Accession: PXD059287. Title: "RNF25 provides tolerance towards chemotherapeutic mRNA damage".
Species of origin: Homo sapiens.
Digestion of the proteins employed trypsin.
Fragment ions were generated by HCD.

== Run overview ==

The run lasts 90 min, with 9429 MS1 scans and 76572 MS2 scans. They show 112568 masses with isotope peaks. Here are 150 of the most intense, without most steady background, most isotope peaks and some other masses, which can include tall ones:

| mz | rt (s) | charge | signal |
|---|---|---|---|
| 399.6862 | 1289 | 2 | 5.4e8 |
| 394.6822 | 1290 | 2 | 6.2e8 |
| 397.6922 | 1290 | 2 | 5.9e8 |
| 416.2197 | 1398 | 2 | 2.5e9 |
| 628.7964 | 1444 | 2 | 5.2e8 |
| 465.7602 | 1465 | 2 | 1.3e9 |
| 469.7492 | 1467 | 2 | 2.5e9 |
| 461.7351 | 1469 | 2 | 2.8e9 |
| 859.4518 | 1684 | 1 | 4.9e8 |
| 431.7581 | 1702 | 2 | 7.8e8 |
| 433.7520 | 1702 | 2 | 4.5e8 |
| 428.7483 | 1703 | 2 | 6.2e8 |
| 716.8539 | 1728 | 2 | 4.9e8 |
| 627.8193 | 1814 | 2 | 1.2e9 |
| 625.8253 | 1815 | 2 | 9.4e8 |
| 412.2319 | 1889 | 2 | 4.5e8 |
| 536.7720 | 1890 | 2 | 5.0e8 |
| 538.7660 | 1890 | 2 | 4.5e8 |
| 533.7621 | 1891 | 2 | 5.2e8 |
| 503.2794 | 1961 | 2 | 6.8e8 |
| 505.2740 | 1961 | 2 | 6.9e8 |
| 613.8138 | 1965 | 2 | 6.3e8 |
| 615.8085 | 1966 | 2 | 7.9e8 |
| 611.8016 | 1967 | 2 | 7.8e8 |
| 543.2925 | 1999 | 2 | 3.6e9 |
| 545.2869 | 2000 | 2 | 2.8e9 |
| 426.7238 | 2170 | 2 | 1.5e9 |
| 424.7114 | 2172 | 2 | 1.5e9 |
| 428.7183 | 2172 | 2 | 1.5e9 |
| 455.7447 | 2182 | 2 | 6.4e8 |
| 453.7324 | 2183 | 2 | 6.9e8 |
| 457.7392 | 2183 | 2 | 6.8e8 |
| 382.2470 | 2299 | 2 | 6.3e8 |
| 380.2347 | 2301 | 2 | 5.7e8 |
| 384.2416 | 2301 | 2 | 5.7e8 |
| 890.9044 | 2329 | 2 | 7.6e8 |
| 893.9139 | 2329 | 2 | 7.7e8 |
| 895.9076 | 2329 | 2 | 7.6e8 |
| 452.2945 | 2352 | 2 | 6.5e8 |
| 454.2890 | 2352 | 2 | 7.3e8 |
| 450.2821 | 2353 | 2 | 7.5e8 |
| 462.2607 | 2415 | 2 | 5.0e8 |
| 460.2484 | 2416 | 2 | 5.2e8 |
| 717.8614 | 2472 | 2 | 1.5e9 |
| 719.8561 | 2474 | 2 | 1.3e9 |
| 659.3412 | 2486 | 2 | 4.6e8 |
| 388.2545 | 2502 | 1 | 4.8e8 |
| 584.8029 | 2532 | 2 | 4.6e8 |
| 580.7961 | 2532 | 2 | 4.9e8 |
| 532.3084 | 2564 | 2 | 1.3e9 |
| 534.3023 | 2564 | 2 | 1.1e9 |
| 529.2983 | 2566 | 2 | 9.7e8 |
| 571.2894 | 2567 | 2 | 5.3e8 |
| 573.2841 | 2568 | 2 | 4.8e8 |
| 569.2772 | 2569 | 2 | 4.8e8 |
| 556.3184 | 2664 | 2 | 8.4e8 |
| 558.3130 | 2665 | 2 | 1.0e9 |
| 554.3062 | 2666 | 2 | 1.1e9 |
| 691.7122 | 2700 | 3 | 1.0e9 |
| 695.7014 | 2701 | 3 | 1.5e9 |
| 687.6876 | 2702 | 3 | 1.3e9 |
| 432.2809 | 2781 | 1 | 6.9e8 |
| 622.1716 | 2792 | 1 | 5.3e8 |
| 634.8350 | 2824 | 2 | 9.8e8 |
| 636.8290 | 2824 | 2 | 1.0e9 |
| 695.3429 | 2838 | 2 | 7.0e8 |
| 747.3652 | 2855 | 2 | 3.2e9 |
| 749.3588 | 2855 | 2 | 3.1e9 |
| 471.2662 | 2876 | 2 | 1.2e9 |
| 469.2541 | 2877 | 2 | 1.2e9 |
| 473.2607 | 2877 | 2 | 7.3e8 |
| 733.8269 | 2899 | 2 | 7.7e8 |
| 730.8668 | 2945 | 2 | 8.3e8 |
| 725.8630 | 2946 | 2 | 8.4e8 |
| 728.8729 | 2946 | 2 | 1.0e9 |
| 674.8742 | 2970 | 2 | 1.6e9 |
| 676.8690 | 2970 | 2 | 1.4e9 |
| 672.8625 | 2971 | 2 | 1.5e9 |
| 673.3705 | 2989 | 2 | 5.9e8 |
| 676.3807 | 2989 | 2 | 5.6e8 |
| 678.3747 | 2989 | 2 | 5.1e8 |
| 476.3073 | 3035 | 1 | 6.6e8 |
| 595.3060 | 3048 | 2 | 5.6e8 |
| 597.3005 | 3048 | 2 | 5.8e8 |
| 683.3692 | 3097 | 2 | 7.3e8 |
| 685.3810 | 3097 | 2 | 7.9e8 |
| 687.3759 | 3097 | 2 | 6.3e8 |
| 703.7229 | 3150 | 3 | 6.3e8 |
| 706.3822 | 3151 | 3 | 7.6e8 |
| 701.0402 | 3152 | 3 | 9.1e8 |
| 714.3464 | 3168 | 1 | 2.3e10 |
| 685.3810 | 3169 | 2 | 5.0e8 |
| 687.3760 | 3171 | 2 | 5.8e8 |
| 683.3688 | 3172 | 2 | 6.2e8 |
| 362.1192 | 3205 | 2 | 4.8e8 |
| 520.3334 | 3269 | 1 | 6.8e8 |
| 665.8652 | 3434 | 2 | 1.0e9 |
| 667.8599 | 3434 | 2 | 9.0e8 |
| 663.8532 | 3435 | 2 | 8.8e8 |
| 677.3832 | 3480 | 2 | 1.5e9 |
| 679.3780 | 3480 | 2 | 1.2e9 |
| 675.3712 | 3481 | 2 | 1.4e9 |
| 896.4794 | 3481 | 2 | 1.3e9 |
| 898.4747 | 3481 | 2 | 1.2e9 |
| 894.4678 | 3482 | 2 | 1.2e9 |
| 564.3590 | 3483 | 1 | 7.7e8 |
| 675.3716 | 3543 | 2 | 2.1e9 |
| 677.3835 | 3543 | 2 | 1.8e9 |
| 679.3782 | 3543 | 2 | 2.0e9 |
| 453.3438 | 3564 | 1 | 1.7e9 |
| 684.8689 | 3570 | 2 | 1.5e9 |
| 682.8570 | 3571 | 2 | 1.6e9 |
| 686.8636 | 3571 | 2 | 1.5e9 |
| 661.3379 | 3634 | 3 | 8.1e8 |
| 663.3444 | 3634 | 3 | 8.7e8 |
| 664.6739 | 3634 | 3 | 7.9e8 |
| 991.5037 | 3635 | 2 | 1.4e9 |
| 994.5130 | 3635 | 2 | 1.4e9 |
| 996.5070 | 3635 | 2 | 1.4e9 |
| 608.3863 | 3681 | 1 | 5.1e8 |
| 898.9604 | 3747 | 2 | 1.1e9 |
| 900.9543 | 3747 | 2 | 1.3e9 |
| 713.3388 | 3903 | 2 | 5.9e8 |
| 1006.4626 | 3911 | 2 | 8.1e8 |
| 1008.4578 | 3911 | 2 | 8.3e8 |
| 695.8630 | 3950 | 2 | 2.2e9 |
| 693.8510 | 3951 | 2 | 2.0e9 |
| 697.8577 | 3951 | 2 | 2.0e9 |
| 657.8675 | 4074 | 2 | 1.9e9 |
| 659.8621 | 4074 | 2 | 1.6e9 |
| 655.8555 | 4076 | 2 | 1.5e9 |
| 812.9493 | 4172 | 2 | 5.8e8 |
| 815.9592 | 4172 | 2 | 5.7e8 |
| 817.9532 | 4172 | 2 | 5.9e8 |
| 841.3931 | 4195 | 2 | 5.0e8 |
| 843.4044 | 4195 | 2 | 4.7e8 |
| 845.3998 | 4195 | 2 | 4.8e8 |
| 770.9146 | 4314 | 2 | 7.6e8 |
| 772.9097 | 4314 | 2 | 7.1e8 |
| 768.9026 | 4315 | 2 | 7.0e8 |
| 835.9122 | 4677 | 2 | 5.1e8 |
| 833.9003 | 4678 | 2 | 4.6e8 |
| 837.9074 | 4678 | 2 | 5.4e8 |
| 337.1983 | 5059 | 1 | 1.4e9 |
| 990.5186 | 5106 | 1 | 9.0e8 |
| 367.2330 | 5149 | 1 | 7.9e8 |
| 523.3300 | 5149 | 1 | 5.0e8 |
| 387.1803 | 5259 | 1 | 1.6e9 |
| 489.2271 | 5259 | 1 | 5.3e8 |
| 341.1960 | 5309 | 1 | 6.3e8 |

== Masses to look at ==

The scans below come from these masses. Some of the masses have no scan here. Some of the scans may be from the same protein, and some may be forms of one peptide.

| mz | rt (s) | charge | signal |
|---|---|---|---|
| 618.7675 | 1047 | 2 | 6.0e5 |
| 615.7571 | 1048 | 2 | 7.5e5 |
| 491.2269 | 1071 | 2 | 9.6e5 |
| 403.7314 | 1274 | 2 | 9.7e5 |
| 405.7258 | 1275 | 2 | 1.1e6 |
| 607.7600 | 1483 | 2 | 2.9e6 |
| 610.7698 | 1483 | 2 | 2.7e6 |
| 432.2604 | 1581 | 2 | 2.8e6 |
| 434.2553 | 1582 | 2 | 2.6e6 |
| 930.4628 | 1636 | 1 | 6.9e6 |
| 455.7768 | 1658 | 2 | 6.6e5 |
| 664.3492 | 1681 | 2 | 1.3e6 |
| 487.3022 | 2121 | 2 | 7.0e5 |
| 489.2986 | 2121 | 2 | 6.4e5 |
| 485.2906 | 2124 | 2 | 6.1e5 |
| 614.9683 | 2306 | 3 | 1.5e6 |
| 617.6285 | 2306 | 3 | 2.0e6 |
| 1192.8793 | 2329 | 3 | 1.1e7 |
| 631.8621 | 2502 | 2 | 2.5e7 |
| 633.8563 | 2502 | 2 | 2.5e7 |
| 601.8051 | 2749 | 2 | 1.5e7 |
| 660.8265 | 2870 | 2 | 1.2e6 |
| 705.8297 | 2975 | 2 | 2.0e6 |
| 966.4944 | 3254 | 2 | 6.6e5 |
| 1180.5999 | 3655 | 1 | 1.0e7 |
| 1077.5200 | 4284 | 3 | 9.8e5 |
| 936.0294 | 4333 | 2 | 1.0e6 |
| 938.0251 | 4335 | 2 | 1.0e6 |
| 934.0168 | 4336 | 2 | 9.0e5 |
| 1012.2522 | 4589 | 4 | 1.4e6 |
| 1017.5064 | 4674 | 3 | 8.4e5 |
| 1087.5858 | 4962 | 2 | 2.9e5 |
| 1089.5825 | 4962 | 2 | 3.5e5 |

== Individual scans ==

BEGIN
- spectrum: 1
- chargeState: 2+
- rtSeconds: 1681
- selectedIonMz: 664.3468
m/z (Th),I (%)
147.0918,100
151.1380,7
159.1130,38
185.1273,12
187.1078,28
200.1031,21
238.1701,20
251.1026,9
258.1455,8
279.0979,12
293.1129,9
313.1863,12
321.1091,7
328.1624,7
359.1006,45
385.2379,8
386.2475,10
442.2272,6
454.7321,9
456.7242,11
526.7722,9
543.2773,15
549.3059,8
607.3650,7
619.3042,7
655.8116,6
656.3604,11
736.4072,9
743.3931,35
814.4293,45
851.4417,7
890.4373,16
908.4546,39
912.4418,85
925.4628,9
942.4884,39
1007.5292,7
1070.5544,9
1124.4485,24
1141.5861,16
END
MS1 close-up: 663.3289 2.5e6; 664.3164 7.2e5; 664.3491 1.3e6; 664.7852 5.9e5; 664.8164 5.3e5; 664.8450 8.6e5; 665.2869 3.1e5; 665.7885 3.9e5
Peak annotations: 185.1273 y1, 313.1863 y2, 442.2272 y3, 543.2773 y4, 656.3604 y5, 743.3931 y6, 814.4293 y7, 942.4884 y8, 1070.5544 y9, 1141.5861 y10, 187.1078 b2, 258.1455 b3, 925.4628 y8-NH3, 526.7722 y9-H2O²⁺, 159.1130 a2, 328.1624 AQQ internal
First choice: SVAQQASLTEQR(+10.01)
Reliability: 99%
Protein: Rap1 GTPase-GDP dissociation stimulator 1 (RAP1GDS1, P52306)

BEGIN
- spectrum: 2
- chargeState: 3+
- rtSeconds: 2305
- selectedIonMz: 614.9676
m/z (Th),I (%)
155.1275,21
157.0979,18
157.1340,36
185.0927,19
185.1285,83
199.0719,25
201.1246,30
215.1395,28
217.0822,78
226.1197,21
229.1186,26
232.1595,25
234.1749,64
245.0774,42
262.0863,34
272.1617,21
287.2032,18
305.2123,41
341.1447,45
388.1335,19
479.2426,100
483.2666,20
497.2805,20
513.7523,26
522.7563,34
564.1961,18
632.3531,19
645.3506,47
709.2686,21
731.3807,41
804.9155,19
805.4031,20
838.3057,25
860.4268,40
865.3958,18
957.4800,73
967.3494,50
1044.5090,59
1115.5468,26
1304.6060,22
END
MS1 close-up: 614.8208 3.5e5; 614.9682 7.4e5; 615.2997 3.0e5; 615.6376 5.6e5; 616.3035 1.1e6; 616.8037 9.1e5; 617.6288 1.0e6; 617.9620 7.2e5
Peak annotations: 234.1749 b2, 305.2123 b3, 645.3506 b6, 804.9155 b14²⁺, 217.0822 y2-H2O, 287.2032 b3-H2O, 860.4268 b15-H2O²⁺, 341.1447 PQD internal
First choice: TK(+4.03)APQDVEMK(+4.03)DLEDES
Reliability: 65%
Protein: Uncharacterized protein C11orf98 (C11orf98, E9PRG8), if the peptide is right

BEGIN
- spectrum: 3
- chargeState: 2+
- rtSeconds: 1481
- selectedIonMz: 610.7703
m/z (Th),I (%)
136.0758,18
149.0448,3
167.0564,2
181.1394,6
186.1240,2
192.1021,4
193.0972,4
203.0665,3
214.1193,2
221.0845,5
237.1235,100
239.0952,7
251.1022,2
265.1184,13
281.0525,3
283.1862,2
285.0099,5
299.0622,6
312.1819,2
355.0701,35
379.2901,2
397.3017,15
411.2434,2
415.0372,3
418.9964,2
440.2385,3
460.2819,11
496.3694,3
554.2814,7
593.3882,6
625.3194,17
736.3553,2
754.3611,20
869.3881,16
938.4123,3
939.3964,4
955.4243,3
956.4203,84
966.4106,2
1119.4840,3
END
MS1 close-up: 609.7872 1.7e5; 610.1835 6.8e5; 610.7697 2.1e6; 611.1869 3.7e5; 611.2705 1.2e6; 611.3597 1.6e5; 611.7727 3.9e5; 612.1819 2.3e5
Peak annotations: 181.1394 y1, 312.1819 y2, 440.2385 y3, 554.2814 y4, 625.3194 y5, 754.3611 y6, 869.3881 y7, 956.4203 y8, 1119.4840 y9, 265.1184 b2, 736.3553 y6-H2O, 938.4123 y8-H2O, 939.3964 y8-NH3, 237.1235 a2, 203.0665 SD internal, 251.1022 YS internal, 136.0758 imm Y
First choice: TYSDEANQMR(+6.02)
Reliability: 99%
Protein: Rab11 family-interacting protein 5 (RAB11FIP5, Q9BXF6)

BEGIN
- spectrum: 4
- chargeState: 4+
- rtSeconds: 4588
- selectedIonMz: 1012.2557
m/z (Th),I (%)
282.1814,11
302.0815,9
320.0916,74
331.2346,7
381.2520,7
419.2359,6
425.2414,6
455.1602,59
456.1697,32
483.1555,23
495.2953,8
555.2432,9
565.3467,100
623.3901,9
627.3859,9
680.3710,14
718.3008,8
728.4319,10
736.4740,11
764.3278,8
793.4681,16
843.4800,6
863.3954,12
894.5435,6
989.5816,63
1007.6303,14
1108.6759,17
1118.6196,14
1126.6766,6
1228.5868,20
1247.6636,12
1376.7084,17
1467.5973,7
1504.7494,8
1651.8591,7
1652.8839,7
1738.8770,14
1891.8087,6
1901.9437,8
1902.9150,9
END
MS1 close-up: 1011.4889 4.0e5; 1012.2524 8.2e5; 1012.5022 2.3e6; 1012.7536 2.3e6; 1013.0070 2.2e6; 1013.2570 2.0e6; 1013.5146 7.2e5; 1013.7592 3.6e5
Peak annotations: 331.2346 y3, 565.3467 y5, 680.3710 y6, 793.4681 y7, 989.5816 y9, 495.2953 y9²⁺, 1118.6196 y10, 1247.6636 y11, 1504.7494 y13, 1651.8591 y14, 1738.8770 y15, 1901.9437 y16, 1228.5868 y22²⁺, 320.0916 b3, 483.1555 b4, 764.3278 b7, 863.3954 b8, 1376.7084 b12, 302.0815 b3-H2O, 455.1602 a4, 282.1814 PLA internal, 381.2520 PLAV internal, 425.2414 PVLD internal, 456.1697 PDGAD internal, 555.2432 PDGADV internal, 623.3901 PLAVK(+114.04) internal, 736.4740 PLAVK(+114.04)L internal
First choice: DM(+15.99)GYPLAVK(+114.04)LGTITPDGADVYSFQEEEPVLDPHLAK
Reliability: 90%
Protein: Ubiquitin carboxyl-terminal hydrolase 13 (USP13, Q92995)

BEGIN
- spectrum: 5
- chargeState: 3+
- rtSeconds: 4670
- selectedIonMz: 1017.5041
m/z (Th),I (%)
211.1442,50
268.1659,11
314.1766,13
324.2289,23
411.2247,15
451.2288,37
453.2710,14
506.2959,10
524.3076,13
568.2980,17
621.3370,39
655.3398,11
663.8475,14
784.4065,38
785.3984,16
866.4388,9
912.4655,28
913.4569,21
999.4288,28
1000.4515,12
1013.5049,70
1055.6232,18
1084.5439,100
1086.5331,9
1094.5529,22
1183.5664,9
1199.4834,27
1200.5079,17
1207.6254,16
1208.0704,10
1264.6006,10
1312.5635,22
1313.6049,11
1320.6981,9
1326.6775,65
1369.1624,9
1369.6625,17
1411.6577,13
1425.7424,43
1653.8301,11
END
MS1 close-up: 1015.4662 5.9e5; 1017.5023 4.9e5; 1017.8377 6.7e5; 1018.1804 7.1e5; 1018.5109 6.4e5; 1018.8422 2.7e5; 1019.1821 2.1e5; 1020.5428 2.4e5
Peak annotations: 451.2288 y3, 621.3370 y5, 784.4065 y6, 912.4655 y7, 1013.5049 y8, 1084.5439 y9, 1326.6775 y10, 663.8475 y10²⁺, 1425.7424 y11, 1653.8301 y13, 1369.1624 y22²⁺, 314.1766 b3, 411.2247 b4, 524.3076 b5, 655.3398 y10-NH3²⁺, 506.2959 b5-H2O, 211.1442 LP internal, 324.2289 LPL internal, 453.2710 PLIE internal, 568.2980 PLIED internal, 1369.6625 y22²⁺ M+1
First choice: EALPLIEDSSNC[+125.0477]DIVK[+114.0429]ATQYGIFER
Reliability: 90%
Protein: Palmitoyltransferase ZDHHC13 (ZDHHC13, Q8IUH4)

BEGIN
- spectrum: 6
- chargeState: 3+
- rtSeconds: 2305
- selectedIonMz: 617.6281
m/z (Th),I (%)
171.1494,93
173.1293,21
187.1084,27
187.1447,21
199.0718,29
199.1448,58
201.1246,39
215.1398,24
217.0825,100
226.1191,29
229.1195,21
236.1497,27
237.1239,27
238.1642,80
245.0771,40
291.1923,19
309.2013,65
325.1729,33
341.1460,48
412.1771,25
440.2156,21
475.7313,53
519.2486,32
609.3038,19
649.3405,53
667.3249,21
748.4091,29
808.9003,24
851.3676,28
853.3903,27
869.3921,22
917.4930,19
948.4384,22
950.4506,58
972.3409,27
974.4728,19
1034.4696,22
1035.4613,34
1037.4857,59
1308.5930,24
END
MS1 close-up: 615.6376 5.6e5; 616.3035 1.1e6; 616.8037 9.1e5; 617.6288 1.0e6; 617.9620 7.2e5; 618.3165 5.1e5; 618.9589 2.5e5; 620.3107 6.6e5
Peak annotations: 238.1642 b2, 309.2013 b3, 649.3405 b6, 325.1729 b6²⁺, 748.4091 b7, 808.9003 b14²⁺, 217.0825 y2-H2O, 291.1923 b3-H2O, 341.1460 PQD internal, 440.2156 PQDV internal
First choice: TK(+8.01)APQDVEMK(+8.01)DLEDES
Reliability: 75%
Protein: Uncharacterized protein C11orf98 (C11orf98, E9PRG8), if the peptide is right

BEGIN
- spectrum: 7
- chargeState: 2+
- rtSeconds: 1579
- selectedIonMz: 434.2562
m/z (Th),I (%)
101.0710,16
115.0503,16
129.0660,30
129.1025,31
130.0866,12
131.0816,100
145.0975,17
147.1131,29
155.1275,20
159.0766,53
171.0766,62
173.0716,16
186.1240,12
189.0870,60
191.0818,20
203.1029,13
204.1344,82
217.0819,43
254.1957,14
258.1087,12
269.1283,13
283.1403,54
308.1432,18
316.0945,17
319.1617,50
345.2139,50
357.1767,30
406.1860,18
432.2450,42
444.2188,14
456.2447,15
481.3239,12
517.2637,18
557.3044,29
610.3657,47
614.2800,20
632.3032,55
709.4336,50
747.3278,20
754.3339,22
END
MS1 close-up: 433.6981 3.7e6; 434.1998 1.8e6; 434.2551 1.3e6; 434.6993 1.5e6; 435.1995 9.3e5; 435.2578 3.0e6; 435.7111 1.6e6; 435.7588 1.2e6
Peak annotations: 155.1275 y1, 254.1957 y2, 481.3239 y4, 610.3657 y5, 709.4336 y6, 159.0766 b2, 131.0816 a2, 357.1767 VEQ internal, 456.2447 VEQV internal, 101.0710 imm Q
First choice: SAVEQVVK(+8.01)
Reliability: 99%
Protein: E3 ubiquitin-protein ligase BRE1A (RNF20, Q5VTR2)

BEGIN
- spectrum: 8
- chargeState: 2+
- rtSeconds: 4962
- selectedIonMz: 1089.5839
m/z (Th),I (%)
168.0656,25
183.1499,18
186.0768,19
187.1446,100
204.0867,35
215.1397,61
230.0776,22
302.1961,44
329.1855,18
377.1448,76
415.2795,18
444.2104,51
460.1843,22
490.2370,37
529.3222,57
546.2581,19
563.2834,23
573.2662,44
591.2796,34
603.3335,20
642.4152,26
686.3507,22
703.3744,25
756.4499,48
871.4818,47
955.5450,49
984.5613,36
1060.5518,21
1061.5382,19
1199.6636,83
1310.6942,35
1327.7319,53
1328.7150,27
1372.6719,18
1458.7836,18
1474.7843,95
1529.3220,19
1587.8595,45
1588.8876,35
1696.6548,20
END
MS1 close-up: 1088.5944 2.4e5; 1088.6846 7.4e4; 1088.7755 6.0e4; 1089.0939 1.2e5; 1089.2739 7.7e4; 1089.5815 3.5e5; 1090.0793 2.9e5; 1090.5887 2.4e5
Peak annotations: 302.1961 y2, 415.2795 y3, 529.3222 y4, 642.4152 y5, 756.4499 y6, 871.4818 y7, 984.5613 y8, 1199.6636 y10, 1327.7319 y11, 1474.7843 y12, 1587.8595 y13, 215.1397 b2, 329.1855 b3, 444.2104 b4, 591.2796 b5, 1310.6942 y11-NH3, 573.2662 b5-H2O, 686.3507 b6-H2O, 187.1446 a2, 563.2834 a5, 230.0776 ND internal, 377.1448 NDF internal
First choice: TINDFLFQSQIDNINLFK(+8.01)
Reliability: 90%
Protein: ATP-dependent DNA helicase DDX11 (DDX11, Q96FC9) (or a close relative)

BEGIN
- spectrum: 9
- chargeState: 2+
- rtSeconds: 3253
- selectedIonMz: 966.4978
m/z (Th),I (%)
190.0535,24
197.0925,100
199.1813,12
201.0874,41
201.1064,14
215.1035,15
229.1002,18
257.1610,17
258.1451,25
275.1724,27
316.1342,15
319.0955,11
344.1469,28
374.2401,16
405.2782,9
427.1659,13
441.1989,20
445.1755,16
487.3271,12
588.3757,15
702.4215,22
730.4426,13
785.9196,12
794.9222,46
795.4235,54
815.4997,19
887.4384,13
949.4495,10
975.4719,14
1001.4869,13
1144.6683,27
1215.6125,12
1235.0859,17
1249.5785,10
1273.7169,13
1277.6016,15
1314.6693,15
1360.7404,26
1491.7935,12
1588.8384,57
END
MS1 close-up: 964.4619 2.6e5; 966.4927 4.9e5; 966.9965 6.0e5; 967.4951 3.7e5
Peak annotations: 275.1724 y2, 374.2401 y3, 487.3271 y4, 588.3757 y5, 702.4215 y6, 815.4997 y7, 1144.6683 y9, 1273.7169 y10, 1360.7404 y11, 1491.7935 y12, 1588.8384 y13, 794.9222 y13²⁺, 215.1035 b2, 344.1469 b3, 441.1989 b4, 257.1610 y2-H2O, 258.1451 y2-NH3, 785.9196 y13-H2O²⁺, 197.0925 b2-H2O, 201.0874 AE internal, 201.1064 PM-CO internal, 229.1002 PM internal, 316.1342 PMS internal, 445.1755 EPMS internal, 795.4235 y13²⁺ M+1
First choice: (+42.01)-TAEPMSESK(+114.04)LNTLVQK
Reliability: 99%
Protein: Transcriptional regulator ATRX (ATRX, P46100)

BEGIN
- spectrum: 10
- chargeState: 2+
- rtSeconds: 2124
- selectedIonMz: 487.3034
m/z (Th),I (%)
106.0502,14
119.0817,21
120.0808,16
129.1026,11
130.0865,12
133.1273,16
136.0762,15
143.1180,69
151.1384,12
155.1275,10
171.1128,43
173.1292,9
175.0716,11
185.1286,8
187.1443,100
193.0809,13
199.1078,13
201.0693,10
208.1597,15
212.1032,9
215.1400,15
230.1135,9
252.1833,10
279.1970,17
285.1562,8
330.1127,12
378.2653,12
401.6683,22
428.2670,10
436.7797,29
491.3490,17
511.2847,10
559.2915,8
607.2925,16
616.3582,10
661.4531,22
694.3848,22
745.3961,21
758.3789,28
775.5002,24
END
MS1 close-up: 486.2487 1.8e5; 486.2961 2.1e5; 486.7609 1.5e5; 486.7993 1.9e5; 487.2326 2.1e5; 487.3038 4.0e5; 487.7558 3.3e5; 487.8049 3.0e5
Peak annotations: 151.1384 y1, 208.1597 y2, 279.1970 y3, 378.2653 y4, 491.3490 y5, 661.4531 y7, 775.5002 y8, 436.7797 y9²⁺, 199.1078 b2, 133.1273 y1-H2O, 428.2670 y9-NH3²⁺, 171.1128 a2, 285.1562 a3
First choice: TPNGIIVAGK(+4.03)
Reliability: 99%
Protein: Phosphorylase b kinase regulatory subunit beta (PHKB, Q93100)

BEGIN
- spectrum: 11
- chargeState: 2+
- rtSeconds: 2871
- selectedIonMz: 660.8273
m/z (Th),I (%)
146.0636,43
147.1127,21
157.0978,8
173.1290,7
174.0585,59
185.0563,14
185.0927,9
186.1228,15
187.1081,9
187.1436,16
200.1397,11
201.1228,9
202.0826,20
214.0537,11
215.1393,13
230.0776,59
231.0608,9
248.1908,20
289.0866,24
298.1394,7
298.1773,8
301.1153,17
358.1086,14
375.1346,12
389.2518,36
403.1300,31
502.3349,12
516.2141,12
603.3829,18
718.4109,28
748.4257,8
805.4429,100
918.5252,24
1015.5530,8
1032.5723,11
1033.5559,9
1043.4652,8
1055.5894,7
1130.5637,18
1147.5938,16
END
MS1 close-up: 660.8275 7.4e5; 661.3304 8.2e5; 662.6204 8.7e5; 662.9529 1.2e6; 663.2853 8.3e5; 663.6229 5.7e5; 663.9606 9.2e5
Peak annotations: 147.1127 y1, 389.2518 y2, 502.3349 y3, 603.3829 y4, 718.4109 y5, 805.4429 y6, 918.5252 y7, 1032.5723 y8, 1147.5938 y9, 174.0585 b1, 289.0866 b2, 403.1300 b3, 516.2141 b4, 1015.5530 y8-NH3, 1130.5637 y9-NH3, 146.0636 a1, 375.1346 a3, 173.1290 LS-CO internal, 187.1436 TL-CO internal, 201.1228 LS internal, 202.0826 DN-CO internal, 215.1393 TL internal, 230.0776 DN internal
First choice: (+42.01)-MDNLSDTLK(+114.04)K
Reliability: 98%
Protein: Rap1 GTPase-GDP dissociation stimulator 1 (RAP1GDS1, P52306)

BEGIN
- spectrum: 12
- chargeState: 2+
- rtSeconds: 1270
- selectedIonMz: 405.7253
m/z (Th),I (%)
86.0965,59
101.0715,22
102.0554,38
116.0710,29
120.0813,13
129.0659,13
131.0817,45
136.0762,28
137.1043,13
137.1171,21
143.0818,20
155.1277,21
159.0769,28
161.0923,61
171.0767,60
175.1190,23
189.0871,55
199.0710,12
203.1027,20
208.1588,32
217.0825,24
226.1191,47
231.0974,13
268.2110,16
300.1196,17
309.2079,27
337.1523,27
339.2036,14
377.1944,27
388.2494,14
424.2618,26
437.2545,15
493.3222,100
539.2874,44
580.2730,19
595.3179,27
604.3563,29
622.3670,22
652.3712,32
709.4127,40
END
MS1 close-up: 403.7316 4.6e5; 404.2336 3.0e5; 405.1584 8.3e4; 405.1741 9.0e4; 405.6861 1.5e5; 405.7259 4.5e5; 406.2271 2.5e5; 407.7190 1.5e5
Peak annotations: 155.1277 y1, 268.2110 y2, 493.3222 y4, 622.3670 y5, 189.0871 b2, 137.1171 y1-H2O, 604.3563 y5-H2O, 171.0767 b2-H2O, 300.1196 b3-H2O, 161.0923 a2, 339.2036 PQL internal, 86.0965 imm L/I, 101.0715 imm Q, 102.0554 imm E
First choice: TSEPQLK(+8.01)
Reliability: 98%
Protein: Uncharacterized protein C11orf98 (C11orf98, E9PRG8)

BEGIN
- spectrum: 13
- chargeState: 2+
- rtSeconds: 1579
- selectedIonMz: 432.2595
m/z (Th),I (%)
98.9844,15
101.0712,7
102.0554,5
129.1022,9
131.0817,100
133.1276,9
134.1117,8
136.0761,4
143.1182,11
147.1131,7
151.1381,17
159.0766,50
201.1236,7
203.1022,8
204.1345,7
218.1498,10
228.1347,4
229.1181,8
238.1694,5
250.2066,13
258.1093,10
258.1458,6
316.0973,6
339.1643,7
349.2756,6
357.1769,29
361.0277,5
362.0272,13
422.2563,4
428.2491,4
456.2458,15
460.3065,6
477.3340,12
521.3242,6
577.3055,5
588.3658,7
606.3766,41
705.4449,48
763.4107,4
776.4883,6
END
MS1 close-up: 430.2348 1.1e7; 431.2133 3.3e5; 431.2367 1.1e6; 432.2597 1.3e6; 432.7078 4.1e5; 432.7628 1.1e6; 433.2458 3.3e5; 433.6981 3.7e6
Relative to scan 7, the neutral mass is about 3.99 Da lighter. The peaks in common include scan 7's b2. Shifted by that mass: that scan's y1 to 151.1381, y2 to 250.2066, y4 to 477.3340, y5 to 606.3766, y6 to 705.4449.
Peak annotations: 151.1381 y1, 250.2066 y2, 349.2756 y3, 477.3340 y4, 606.3766 y5, 705.4449 y6, 776.4883 y7, 159.0766 b2, 258.1458 b3, 133.1276 y1-H2O, 134.1117 y1-NH3, 460.3065 y4-NH3, 588.3658 y5-H2O, 131.0817 a2, 201.1236 VE-CO internal, 228.1347 QV internal, 229.1181 VE internal, 258.1093 EQ internal, 339.1643 VEQ-H2O internal, 357.1769 VEQ internal, 456.2458 VEQV internal, 101.0712 imm Q, 102.0554 imm E
First choice: SAVEQVVK(+4.03)
Reliability: 99%
Protein: E3 ubiquitin-protein ligase BRE1A (RNF20, Q5VTR2)

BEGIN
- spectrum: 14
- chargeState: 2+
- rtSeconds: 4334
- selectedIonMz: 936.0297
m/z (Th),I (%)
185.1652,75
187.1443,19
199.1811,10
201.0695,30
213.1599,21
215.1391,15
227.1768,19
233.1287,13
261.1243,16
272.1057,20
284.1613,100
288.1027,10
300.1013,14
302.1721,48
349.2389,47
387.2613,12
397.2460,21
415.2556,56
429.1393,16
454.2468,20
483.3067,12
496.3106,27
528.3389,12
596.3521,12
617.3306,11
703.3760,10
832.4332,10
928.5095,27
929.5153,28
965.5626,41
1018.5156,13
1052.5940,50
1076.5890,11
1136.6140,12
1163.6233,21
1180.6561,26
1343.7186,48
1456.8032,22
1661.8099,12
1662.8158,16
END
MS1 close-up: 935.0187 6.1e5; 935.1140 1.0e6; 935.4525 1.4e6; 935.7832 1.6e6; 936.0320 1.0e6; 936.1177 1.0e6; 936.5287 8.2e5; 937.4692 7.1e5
Peak annotations: 349.2389 y3, 496.3106 y4, 965.5626 y9, 1052.5940 y10, 1180.6561 y11, 1343.7186 y12, 1456.8032 y13, 302.1721 b3, 415.2556 b4, 528.3389 b5, 1163.6233 y11-NH3, 284.1613 b3-H2O, 397.2460 b4-H2O, 387.2613 a4, 187.1443 TL-CO internal, 199.1811 LL-CO internal, 215.1391 TL internal, 227.1768 LL internal, 617.3306 PTTGLF internal
First choice: STLLLYQSPTTGLFPTK(+4.03)
Reliability: 99%
Protein: Phosphorylase b kinase regulatory subunit beta (PHKB, Q93100)

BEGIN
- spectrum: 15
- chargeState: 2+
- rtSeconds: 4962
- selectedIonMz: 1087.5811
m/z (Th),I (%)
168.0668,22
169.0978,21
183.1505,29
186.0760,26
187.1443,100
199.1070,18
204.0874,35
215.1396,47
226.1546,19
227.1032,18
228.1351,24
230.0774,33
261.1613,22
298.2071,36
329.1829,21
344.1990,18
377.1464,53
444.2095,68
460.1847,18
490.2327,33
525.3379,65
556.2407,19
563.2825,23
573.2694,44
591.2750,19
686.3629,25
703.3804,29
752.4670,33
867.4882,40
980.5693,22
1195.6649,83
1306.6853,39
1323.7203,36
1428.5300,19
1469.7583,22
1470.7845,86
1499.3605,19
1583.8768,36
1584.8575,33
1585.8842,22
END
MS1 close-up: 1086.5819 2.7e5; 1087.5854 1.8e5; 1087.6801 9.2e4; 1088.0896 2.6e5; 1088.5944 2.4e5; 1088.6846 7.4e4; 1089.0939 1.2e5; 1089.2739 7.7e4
Against scan 8, the neutral mass is about 4.01 Da lighter. The peaks in common include scan 8's b2, b3, b4 and b5. Moved by the same mass: that scan's y7 to 867.4882, y8 to 980.5693, y10 to 1195.6649, y11 to 1323.7203, y12 to 1470.7845.
Peak annotations: 298.2071 y2, 525.3379 y4, 752.4670 y6, 867.4882 y7, 980.5693 y8, 1195.6649 y10, 1323.7203 y11, 1470.7845 y12, 1583.8768 y13, 215.1396 b2, 329.1829 b3, 444.2095 b4, 591.2750 b5, 1306.6853 y11-NH3, 573.2694 b5-H2O, 187.1443 a2, 563.2825 a5, 228.1351 IN internal, 230.0774 ND internal, 261.1613 FL internal, 377.1464 NDF internal, 490.2327 INDF internal
First choice: TINDFLFQSQIDNINLFK(+4.03)
Reliability: 99%
Protein: ATP-dependent DNA helicase DDX11 (DDX11, Q96FC9) (or a close relative)

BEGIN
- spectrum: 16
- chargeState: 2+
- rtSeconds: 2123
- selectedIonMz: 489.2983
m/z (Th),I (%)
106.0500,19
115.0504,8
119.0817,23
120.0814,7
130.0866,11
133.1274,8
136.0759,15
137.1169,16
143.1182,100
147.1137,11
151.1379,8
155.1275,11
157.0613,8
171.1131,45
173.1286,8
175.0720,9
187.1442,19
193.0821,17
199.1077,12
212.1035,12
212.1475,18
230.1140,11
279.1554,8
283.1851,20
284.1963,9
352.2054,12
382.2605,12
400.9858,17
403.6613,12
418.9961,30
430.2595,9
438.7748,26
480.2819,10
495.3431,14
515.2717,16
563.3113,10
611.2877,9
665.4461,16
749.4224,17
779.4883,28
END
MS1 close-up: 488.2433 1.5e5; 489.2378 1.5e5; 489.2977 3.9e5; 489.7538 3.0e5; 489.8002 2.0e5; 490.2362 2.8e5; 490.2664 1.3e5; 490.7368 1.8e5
Compared with scan 10, the neutral mass is about 3.99 Da heavier. The peaks in common include that scan's b2. Moved by the same mass: scan 10's y1 to 155.1275, y2 to 212.1475, y3 to 283.1851, y4 to 382.2605, y5 to 495.3431.
Peak annotations: 155.1275 y1, 212.1475 y2, 283.1851 y3, 382.2605 y4, 495.3431 y5, 665.4461 y7, 779.4883 y8, 438.7748 y9²⁺, 199.1077 b2, 137.1169 y1-H2O, 430.2595 y9-NH3²⁺, 749.4224 b8-NH3, 171.1131 a2, 284.1963 GII internal
First choice: TPNGIIVAGK(+8.01)
Reliability: 99%
Protein: Phosphorylase b kinase regulatory subunit beta (PHKB, Q93100)

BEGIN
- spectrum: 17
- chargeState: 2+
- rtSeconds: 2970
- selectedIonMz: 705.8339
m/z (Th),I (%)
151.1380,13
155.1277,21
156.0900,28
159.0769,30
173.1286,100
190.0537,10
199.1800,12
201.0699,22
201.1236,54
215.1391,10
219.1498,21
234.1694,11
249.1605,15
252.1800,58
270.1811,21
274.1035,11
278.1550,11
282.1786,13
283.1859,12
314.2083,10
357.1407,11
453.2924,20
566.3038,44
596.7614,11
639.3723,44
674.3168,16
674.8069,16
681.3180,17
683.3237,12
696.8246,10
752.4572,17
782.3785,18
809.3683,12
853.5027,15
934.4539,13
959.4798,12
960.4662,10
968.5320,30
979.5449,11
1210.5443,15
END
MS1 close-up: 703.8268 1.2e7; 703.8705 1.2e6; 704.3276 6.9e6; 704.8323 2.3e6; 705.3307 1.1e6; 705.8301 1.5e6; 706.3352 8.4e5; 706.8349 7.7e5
Peak annotations: 155.1277 y1, 566.3038 y5, 782.3785 y7, 1210.5443 y10, 201.1236 b2, 173.1286 a2, 696.8246 p-H2O²⁺
First choice: SLC[+125.0477]SITDPANEK[+8.0142]
Reliability: 55%
Protein: Rap1 GTPase-GDP dissociation stimulator 1 (RAP1GDS1, P52306), if the peptide is right

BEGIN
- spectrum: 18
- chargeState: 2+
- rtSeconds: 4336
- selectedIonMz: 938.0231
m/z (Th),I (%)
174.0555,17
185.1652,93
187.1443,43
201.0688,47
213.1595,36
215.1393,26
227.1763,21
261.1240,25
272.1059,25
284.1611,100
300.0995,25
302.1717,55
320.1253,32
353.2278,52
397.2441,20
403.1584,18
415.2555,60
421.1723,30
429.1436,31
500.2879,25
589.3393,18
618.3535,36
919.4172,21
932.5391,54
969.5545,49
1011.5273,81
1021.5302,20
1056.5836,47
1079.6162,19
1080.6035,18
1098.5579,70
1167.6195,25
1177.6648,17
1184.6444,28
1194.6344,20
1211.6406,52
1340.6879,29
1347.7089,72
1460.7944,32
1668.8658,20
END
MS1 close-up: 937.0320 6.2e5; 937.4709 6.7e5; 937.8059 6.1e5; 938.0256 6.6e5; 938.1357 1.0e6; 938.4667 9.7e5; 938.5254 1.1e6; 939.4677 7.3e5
Against scan 14, this peptide measures about 3.99 Da heavier. Recurring here: that scan's b3 and b4. Shifted by that mass: scan 14's y3 to 353.2278, y9 to 969.5545, y10 to 1056.5836, y11 to 1184.6444, y12 to 1347.7089.
Peak annotations: 353.2278 y3, 969.5545 y9, 1056.5836 y10, 1184.6444 y11, 1347.7089 y12, 1460.7944 y13, 302.1717 b3, 415.2555 b4, 1167.6195 y11-NH3, 284.1611 b3-H2O, 397.2441 b4-H2O
First choice: STLLLYQSPTTGLFPTK(+8.01)
Reliability: 99%
Protein: Phosphorylase b kinase regulatory subunit beta (PHKB, Q93100)

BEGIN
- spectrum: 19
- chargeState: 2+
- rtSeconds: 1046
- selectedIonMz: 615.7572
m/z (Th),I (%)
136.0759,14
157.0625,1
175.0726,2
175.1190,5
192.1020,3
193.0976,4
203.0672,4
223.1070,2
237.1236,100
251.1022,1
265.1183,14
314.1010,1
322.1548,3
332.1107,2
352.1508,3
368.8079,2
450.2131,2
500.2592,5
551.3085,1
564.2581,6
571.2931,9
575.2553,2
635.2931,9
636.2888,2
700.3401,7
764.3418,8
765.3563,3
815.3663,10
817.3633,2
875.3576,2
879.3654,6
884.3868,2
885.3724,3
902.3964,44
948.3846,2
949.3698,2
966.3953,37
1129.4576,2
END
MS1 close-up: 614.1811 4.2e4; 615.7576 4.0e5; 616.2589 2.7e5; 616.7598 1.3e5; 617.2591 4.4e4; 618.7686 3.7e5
Against scan 3, the neutral mass is about 9.97 Da heavier. Shared peaks include scan 3's b2. Shifted by that mass: that scan's y2 to 322.1548, y3 to 450.2131, y4 to 564.2581, y5 to 635.2931, y6 to 764.3418.
Peak annotations: 175.1190 y1, 322.1548 y2, 450.2131 y3, 564.2581 y4, 635.2931 y5, 764.3418 y6, 879.3654 y7, 966.3953 y8, 1129.4576 y9, 265.1183 b2, 352.1508 b3, 500.2592 y4-CH4SO, 571.2931 y5-CH4SO, 700.3401 y6-CH4SO, 815.3663 y7-CH4SO, 902.3964 y8-CH4SO, 948.3846 y8-H2O, 949.3698 y8-NH3, 237.1236 a2, 175.0726 SD-CO internal, 203.0672 SD internal, 223.1070 YS-CO internal, 251.1022 YS internal, 314.1010 SDE-H2O internal, 332.1107 SDE internal, 136.0759 imm Y
First choice: TYSDEANQM(+15.99)R
Reliability: 99%
Protein: Rab11 family-interacting protein 5 (RAB11FIP5, Q9BXF6)

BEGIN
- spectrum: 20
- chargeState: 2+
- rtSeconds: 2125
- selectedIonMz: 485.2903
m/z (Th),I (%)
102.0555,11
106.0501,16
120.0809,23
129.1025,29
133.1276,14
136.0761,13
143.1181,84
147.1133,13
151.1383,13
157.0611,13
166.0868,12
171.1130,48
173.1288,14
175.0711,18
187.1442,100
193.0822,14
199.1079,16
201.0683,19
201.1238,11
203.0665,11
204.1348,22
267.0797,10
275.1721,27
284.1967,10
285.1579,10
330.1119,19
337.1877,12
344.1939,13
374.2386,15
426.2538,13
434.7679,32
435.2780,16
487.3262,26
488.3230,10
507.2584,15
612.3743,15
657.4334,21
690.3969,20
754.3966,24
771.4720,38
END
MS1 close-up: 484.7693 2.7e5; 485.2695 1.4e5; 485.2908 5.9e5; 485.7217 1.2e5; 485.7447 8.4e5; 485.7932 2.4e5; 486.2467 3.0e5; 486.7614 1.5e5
Relative to scan 10, this peptide measures about 4.03 Da lighter. The peaks in common include scan 10's b2. Moved by the same mass: that scan's y1 to 147.1133, y2 to 204.1348, y3 to 275.1721, y4 to 374.2386, y5 to 487.3262.
Peak annotations: 147.1133 y1, 204.1348 y2, 275.1721 y3, 374.2386 y4, 487.3262 y5, 657.4334 y7, 771.4720 y8, 434.7679 y9²⁺, 199.1079 b2, 129.1025 y1-H2O, 426.2538 y9-NH3²⁺, 171.1130 a2, 285.1579 a3, 284.1967 GII internal
First choice: TPNGIIVAGK
Reliability: 99%
Protein: Phosphorylase b kinase regulatory subunit beta (PHKB, Q93100)

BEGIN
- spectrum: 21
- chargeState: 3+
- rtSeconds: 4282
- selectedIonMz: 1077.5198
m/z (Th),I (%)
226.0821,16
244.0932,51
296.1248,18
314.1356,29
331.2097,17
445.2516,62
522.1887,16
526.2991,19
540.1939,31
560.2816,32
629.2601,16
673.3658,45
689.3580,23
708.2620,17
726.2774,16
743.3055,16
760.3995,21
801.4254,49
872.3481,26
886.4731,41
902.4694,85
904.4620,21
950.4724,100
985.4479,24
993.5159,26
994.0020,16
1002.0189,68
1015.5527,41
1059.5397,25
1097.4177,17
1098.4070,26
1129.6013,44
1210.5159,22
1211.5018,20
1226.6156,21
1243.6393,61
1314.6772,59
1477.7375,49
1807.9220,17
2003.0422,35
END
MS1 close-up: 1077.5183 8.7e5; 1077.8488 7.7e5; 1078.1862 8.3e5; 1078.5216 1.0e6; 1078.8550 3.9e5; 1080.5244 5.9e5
Peak annotations: 331.2097 y3, 445.2516 y4, 560.2816 y5, 673.3658 y6, 801.4254 y7, 902.4694 y8, 1015.5527 y9, 1129.6013 y10, 1243.6393 y11, 1314.6772 y12, 1477.7375 y13, 2003.0422 y17, 1002.0189 y17²⁺, 244.0932 b2, 743.3055 b6, 872.3481 b7, 1226.6156 y11-NH3, 993.5159 y17-NH3²⁺, 226.0821 b2-H2O, 540.1939 b5-NH3, 726.2774 b6-NH3, 1097.4177 b9-H2O, 1098.4070 b9-NH3, 1210.5159 b10-H2O, 1211.5018 b10-NH3, 985.4479 b16-H2O²⁺, 296.1248 PDT-H2O internal, 314.1356 PDT internal, 526.2991 PVSK(+114.04) internal, 629.2601 PDTWE internal, 760.3995 PVSK(+114.04)YA internal
First choice: QDPDTWENELPVSK(+114.04)YANNLTQLDNGVR
Reliability: 99%
Protein: Ubiquitin carboxyl-terminal hydrolase 13 (USP13, Q92995)

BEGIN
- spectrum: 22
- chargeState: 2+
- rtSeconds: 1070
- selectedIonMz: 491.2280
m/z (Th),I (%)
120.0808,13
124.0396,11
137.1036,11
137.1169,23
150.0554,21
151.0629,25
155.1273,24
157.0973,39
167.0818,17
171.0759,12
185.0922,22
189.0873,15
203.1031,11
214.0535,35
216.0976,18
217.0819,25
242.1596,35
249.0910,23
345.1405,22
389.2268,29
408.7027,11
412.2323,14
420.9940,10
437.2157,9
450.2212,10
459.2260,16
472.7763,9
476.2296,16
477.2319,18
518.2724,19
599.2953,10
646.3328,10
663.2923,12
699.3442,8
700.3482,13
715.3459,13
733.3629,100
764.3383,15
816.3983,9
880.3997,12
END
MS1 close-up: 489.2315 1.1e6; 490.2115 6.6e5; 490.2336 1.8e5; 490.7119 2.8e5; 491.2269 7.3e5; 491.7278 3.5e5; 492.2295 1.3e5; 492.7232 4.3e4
Peak annotations: 155.1273 y1, 242.1596 y2, 389.2268 y3, 518.2724 y4, 646.3328 y5, 733.3629 y6, 880.3997 y7, 249.0910 b2, 137.1169 y1-H2O, 715.3459 y6-H2O, 816.3983 y7-CH4SO, 185.0922 b2-CH4SO, 459.2260 p-CH4SO²⁺, 345.1405 SQE internal, 120.0808 imm F
First choice: TM(+15.99)SQEFSK(+8.01)
Reliability: 99%
Protein: E3 ubiquitin-protein ligase BRE1A (RNF20, Q5VTR2)

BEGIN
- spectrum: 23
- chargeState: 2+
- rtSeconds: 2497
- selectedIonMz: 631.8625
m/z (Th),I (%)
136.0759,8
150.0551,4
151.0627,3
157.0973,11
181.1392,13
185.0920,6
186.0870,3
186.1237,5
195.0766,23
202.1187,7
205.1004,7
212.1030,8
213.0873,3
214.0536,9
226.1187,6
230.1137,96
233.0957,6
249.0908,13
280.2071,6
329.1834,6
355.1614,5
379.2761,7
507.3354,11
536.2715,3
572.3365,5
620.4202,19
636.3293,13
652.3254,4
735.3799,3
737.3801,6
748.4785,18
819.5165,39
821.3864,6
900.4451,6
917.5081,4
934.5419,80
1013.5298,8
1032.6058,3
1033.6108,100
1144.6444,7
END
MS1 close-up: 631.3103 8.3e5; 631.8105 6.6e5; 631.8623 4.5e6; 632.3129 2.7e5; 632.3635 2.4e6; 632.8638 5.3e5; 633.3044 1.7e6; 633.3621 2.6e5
Peak annotations: 181.1392 y1, 280.2071 y2, 379.2761 y3, 507.3354 y4, 620.4202 y5, 748.4785 y6, 819.5165 y7, 934.5419 y8, 1033.6108 y9, 230.1137 b2, 329.1834 b3, 917.5081 y8-NH3, 1144.6444 y10-NH3, 572.3365 y10-H2O²⁺, 212.1030 b2-H2O, 213.0873 b2-NH3, 202.1187 a2
First choice: TQVDAQLQVVR(+6.02)
Reliability: 99%
Protein: E3 ubiquitin-protein ligase BRE1A (RNF20, Q5VTR2)

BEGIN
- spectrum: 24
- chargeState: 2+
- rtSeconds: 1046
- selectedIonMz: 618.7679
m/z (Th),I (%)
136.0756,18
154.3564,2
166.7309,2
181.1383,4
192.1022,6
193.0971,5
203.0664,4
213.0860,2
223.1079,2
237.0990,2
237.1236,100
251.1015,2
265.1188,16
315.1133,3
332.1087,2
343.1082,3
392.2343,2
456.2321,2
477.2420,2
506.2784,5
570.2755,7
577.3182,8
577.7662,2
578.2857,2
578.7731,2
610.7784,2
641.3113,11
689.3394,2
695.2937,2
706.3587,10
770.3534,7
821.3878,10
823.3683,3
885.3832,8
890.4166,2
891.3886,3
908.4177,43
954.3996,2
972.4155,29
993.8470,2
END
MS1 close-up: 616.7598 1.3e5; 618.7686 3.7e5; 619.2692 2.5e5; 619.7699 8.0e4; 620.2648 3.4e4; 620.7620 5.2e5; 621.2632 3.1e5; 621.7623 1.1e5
Compared with scan 19, the neutral mass is about 6.02 Da heavier. The peaks in common include that scan's b2. Moved by the same mass: scan 19's y1 to 181.1383, y3 to 456.2321, y4 to 570.2755, y5 to 641.3113, y6 to 770.3534.
Peak annotations: 181.1383 y1, 456.2321 y3, 570.2755 y4, 641.3113 y5, 770.3534 y6, 885.3832 y7, 972.4155 y8, 265.1188 b2, 392.2343 y3-CH4SO, 506.2784 y4-CH4SO, 577.3182 y5-CH4SO, 706.3587 y6-CH4SO, 821.3878 y7-CH4SO, 908.4177 y8-CH4SO, 954.3996 y8-H2O, 237.1236 a2, 203.0664 SD internal, 223.1079 YS-CO internal, 251.1015 YS internal, 332.1087 SDE internal, 136.0756 imm Y
First choice: TYSDEANQM(+15.99)R(+6.02)
Reliability: 99%
Protein: Rab11 family-interacting protein 5 (RAB11FIP5, Q9BXF6)

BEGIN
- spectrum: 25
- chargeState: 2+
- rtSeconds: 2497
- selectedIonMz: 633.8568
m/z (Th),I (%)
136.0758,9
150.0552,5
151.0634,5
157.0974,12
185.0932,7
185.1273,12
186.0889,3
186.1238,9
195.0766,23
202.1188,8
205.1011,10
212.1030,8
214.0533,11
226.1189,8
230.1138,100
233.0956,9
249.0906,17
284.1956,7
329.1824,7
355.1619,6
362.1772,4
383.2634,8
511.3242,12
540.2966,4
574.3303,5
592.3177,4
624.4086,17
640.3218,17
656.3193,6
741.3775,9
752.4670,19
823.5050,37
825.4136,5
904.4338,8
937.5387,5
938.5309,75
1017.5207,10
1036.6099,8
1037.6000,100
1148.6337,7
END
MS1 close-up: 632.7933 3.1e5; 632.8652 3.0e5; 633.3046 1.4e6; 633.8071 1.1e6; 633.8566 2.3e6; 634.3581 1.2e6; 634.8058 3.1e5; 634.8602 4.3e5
Relative to scan 23, the neutral mass is about 3.99 Da heavier. Shared peaks include scan 23's b2 and b3. Shifted by that mass: that scan's y1 to 185.1273, y2 to 284.1956, y3 to 383.2634, y4 to 511.3242, y5 to 624.4086.
Peak annotations: 185.1273 y1, 284.1956 y2, 383.2634 y3, 511.3242 y4, 624.4086 y5, 752.4670 y6, 823.5050 y7, 938.5309 y8, 1037.6000 y9, 230.1138 b2, 329.1824 b3, 1148.6337 y10-NH3, 574.3303 y10-H2O²⁺, 212.1030 b2-H2O, 202.1188 a2
First choice: TQVDAQLQVVR(+10.01)
Reliability: 99%
Protein: E3 ubiquitin-protein ligase BRE1A (RNF20, Q5VTR2)

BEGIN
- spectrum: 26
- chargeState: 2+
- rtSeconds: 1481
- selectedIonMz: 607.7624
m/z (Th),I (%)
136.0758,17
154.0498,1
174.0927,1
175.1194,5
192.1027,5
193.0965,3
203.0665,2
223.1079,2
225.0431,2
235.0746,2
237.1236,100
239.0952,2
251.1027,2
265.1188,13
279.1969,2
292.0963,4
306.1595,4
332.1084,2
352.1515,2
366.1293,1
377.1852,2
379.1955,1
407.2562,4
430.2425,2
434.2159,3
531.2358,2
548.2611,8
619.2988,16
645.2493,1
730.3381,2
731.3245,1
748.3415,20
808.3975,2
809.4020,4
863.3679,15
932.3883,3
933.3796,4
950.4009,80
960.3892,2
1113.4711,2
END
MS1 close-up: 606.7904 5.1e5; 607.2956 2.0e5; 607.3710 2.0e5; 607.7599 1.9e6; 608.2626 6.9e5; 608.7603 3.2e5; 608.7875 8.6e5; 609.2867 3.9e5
Relative to scan 3, the neutral mass is about 6.02 Da lighter. Recurring here: scan 3's b2. Moved by the same mass: scan 3's y1 to 175.1194, y2 to 306.1595, y3 to 434.2159, y4 to 548.2611, y5 to 619.2988.
Peak annotations: 175.1194 y1, 306.1595 y2, 434.2159 y3, 548.2611 y4, 619.2988 y5, 748.3415 y6, 863.3679 y7, 950.4009 y8, 1113.4711 y9, 265.1188 b2, 352.1515 b3, 531.2358 y4-NH3, 730.3381 y6-H2O, 932.3883 y8-H2O, 933.3796 y8-NH3, 237.1236 a2, 203.0665 SD internal, 223.1079 YS-CO internal, 251.1027 YS internal, 332.1084 SDE internal, 366.1293 YSD internal, 136.0758 imm Y
First choice: TYSDEANQMR
Reliability: 99%
Protein: Rab11 family-interacting protein 5 (RAB11FIP5, Q9BXF6)

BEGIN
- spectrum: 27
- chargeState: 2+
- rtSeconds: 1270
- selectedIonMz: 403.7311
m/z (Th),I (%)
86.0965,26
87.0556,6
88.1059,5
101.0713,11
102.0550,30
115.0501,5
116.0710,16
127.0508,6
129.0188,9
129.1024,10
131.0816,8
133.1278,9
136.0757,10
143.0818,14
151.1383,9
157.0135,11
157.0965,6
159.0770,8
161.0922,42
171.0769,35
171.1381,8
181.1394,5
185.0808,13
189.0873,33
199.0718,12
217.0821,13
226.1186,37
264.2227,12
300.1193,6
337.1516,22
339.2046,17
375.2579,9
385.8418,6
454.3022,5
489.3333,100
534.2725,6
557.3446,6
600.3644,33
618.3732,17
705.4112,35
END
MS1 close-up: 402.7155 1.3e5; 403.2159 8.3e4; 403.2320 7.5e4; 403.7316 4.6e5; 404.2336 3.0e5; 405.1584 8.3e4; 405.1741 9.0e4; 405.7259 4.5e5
Relative to scan 12, this peptide measures about 3.99 Da lighter. Recurring here: scan 12's b2. Shifted by that mass: that scan's y1 to 151.1383, y2 to 264.2227, y4 to 489.3333, y5 to 618.3732.
Peak annotations: 151.1383 y1, 264.2227 y2, 489.3333 y4, 618.3732 y5, 705.4112 y6, 189.0873 b2, 133.1278 y1-H2O, 375.2579 y3-NH3, 600.3644 y5-H2O, 171.0769 b2-H2O, 300.1193 b3-H2O, 161.0922 a2, 199.0718 SE-H2O internal, 217.0821 SE internal, 226.1186 PQ internal, 339.2046 PQL internal, 86.0965 imm L/I, 101.0713 imm Q, 102.0550 imm E
First choice: TSEPQLK(+4.03)
Reliability: 99%
Protein: Uncharacterized protein C11orf98 (C11orf98, E9PRG8)

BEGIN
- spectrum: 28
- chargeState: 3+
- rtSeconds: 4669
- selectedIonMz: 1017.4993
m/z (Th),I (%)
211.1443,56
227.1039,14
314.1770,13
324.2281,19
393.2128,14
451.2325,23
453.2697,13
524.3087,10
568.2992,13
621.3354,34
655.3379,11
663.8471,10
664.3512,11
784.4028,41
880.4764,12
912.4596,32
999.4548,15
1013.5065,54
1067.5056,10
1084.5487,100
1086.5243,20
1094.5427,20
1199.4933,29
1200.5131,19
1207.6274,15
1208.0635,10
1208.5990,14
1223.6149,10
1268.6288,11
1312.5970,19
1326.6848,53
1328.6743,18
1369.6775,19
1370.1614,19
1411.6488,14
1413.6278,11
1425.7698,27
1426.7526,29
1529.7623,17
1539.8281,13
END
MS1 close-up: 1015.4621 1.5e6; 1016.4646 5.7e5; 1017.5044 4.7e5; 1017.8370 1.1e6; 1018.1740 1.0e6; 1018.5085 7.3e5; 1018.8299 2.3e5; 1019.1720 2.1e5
The same precursor as scan 5 and at about the same time. Recurring here: that scan's y5, y6, y7, y8, y9, y10, y10²⁺ and y11.
Peak annotations: 451.2325 y3, 621.3354 y5, 784.4028 y6, 912.4596 y7, 1013.5065 y8, 1084.5487 y9, 1326.6848 y10, 663.8471 y10²⁺, 1425.7698 y11, 314.1770 b3, 524.3087 b5, 1067.5056 y9-NH3, 655.3379 y10-NH3²⁺, 393.2128 b4-H2O, 211.1443 LP internal, 324.2281 LPL internal, 453.2697 PLIE internal, 568.2992 PLIED internal, 664.3512 y10²⁺ M+1
First choice: EALPLIEDSSNC[+125.0477]DIVK[+114.0429]ATQYGIFER
Reliability: 90%
Protein: Palmitoyltransferase ZDHHC13 (ZDHHC13, Q8IUH4)

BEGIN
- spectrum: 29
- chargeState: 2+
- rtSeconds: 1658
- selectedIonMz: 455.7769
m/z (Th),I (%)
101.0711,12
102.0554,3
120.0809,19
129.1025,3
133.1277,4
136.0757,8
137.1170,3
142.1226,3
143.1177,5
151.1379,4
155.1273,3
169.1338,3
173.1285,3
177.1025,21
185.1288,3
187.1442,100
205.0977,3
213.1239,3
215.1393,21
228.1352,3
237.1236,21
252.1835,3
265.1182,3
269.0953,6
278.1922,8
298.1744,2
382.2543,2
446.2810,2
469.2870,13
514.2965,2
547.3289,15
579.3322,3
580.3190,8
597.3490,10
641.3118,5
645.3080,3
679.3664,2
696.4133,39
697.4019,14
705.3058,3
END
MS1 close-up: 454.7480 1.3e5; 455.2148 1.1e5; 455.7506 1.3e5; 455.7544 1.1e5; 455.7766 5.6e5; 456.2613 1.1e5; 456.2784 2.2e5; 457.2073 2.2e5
Peak annotations: 155.1273 y1, 382.2543 y4, 469.2870 y5, 597.3490 y6, 696.4133 y7, 215.1393 b2, 137.1170 y1-H2O, 579.3322 y6-H2O, 580.3190 y6-NH3, 187.1442 a2, 228.1352 VQ internal, 101.0711 imm Q
First choice: TIVQSGGIK(+8.01)
Reliability: 99%
Protein: Rap1 GTPase-GDP dissociation stimulator 1 (RAP1GDS1, P52306)

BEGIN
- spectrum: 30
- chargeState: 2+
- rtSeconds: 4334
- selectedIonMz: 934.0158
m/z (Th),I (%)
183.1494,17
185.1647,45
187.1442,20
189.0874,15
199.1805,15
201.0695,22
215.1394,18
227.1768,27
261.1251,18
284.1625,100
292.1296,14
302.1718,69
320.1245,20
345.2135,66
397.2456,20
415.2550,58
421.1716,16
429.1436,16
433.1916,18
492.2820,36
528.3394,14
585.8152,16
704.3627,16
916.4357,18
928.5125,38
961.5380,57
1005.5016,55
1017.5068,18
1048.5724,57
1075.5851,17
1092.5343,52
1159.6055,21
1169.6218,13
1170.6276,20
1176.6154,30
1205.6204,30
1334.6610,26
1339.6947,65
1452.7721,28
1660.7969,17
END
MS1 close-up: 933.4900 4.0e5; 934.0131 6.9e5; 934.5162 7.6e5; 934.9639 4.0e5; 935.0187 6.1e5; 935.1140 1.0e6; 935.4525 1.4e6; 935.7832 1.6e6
Against scan 14, the neutral mass is about 4.03 Da lighter. The peaks in common include that scan's b3, b4 and b5. Shifted by that mass: that scan's y3 to 345.2135, y4 to 492.2820, y9 to 961.5380, y10 to 1048.5724, y11 to 1176.6154.
Peak annotations: 345.2135 y3, 492.2820 y4, 961.5380 y9, 1048.5724 y10, 1176.6154 y11, 1339.6947 y12, 1452.7721 y13, 189.0874 b2, 302.1718 b3, 415.2550 b4, 528.3394 b5, 1159.6055 y11-NH3, 284.1625 b3-H2O, 397.2456 b4-H2O, 187.1442 TL-CO internal, 199.1805 LL-CO internal, 215.1394 TL internal, 227.1768 LL internal, 292.1296 YQ internal
First choice: STLLLYQSPTTGLFPTK
Reliability: 99%
Protein: Phosphorylase b kinase regulatory subunit beta (PHKB, Q93100)

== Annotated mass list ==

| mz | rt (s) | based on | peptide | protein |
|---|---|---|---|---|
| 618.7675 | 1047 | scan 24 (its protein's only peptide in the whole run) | TYSDEANQM(+15.99)R(+6.02) | RAB11FIP5 (rests on one peptide) |
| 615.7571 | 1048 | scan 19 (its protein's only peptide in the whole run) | TYSDEANQM(+15.99)R | RAB11FIP5 (rests on one peptide) |
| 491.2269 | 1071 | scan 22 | TM(+15.99)SQEFSK(+8.01) | RNF20 |
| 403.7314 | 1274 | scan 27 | TSEPQLK(+4.03) | C11orf98 |
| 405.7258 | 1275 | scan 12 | TSEPQLK(+8.01) | C11orf98 |
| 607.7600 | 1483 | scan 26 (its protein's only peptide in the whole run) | TYSDEANQMR | RAB11FIP5 (rests on one peptide) |
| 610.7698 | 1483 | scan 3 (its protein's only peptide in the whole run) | TYSDEANQMR(+6.02) | RAB11FIP5 (rests on one peptide) |
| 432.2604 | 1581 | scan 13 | SAVEQVVK(+4.03) | RNF20 |
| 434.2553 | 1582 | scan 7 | SAVEQVVK(+8.01) | RNF20 |
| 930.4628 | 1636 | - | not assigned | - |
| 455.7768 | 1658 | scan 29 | TIVQSGGIK(+8.01) | RAP1GDS1 |
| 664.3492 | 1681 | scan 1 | SVAQQASLTEQR(+10.01) | RAP1GDS1 |
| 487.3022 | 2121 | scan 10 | TPNGIIVAGK(+4.03) | PHKB |
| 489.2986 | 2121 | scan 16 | TPNGIIVAGK(+8.01) | PHKB |
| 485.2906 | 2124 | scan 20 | TPNGIIVAGK | PHKB |
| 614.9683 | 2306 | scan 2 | TK(+4.03)APQDVEMK(+4.03)DLEDES (uncertain) | C11orf98, if the peptide is right |
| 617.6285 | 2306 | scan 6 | TK(+8.01)APQDVEMK(+8.01)DLEDES (uncertain) | C11orf98, if the peptide is right |
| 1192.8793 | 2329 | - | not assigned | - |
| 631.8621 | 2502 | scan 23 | TQVDAQLQVVR(+6.02) | RNF20 |
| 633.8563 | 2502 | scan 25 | TQVDAQLQVVR(+10.01) | RNF20 |
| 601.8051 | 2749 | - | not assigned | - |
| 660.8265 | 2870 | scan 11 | (+42.01)-MDNLSDTLK(+114.04)K | RAP1GDS1 |
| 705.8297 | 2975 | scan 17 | SLC[+125.0477]SITDPANEK[+8.0142] (uncertain) | RAP1GDS1, if the peptide is right |
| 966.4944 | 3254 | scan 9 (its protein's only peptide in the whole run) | (+42.01)-TAEPMSESK(+114.04)LNTLVQK | ATRX (rests on one peptide) |
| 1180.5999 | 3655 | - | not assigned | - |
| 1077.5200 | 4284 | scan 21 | QDPDTWENELPVSK(+114.04)YANNLTQLDNGVR | USP13 |
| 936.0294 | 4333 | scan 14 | STLLLYQSPTTGLFPTK(+4.03) | PHKB |
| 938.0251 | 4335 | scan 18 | STLLLYQSPTTGLFPTK(+8.01) | PHKB |
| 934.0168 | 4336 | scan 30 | STLLLYQSPTTGLFPTK | PHKB |
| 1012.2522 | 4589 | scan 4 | DM(+15.99)GYPLAVK(+114.04)LGTITPDGADVYSFQEEEPVLDPHLAK | USP13 |
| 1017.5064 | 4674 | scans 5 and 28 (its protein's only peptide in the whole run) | EALPLIEDSSNC[+125.0477]DIVK[+114.0429]ATQYGIFER | ZDHHC13 (rests on one peptide) |
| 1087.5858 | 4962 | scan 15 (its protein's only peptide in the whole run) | TINDFLFQSQIDNINLFK(+4.03) | DDX11 (or a close relative) (rests on one peptide) |
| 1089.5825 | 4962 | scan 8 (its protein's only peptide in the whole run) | TINDFLFQSQIDNINLFK(+8.01) | DDX11 (or a close relative) (rests on one peptide) |

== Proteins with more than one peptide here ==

- Scans 1, 11 and 29: 3 peptides of Rap1 GTPase-GDP dissociation stimulator 1 (RAP1GDS1, P52306). These scans cover residues 1-10, 485-493 and 591-602 of its 607 residues. Scan 17 may belong here too.
- Scans 4 and 21: 2 peptides of Ubiquitin carboxyl-terminal hydrolase 13 (USP13, Q92995). These scans cover residues 177-203 and 251-286 of its 863 residues.
- Scans 7, 13, 22, 23 and 25: 3 peptides of E3 ubiquitin-protein ligase BRE1A (RNF20, Q5VTR2). These scans cover residues 245-252, 369-376 and 793-803 of its 975 residues.
- Scans 10, 14, 16, 18, 20 and 30: 2 peptides of Phosphorylase b kinase regulatory subunit beta (PHKB, Q93100). These scans cover residues 58-74 and 952-961 of its 1093 residues.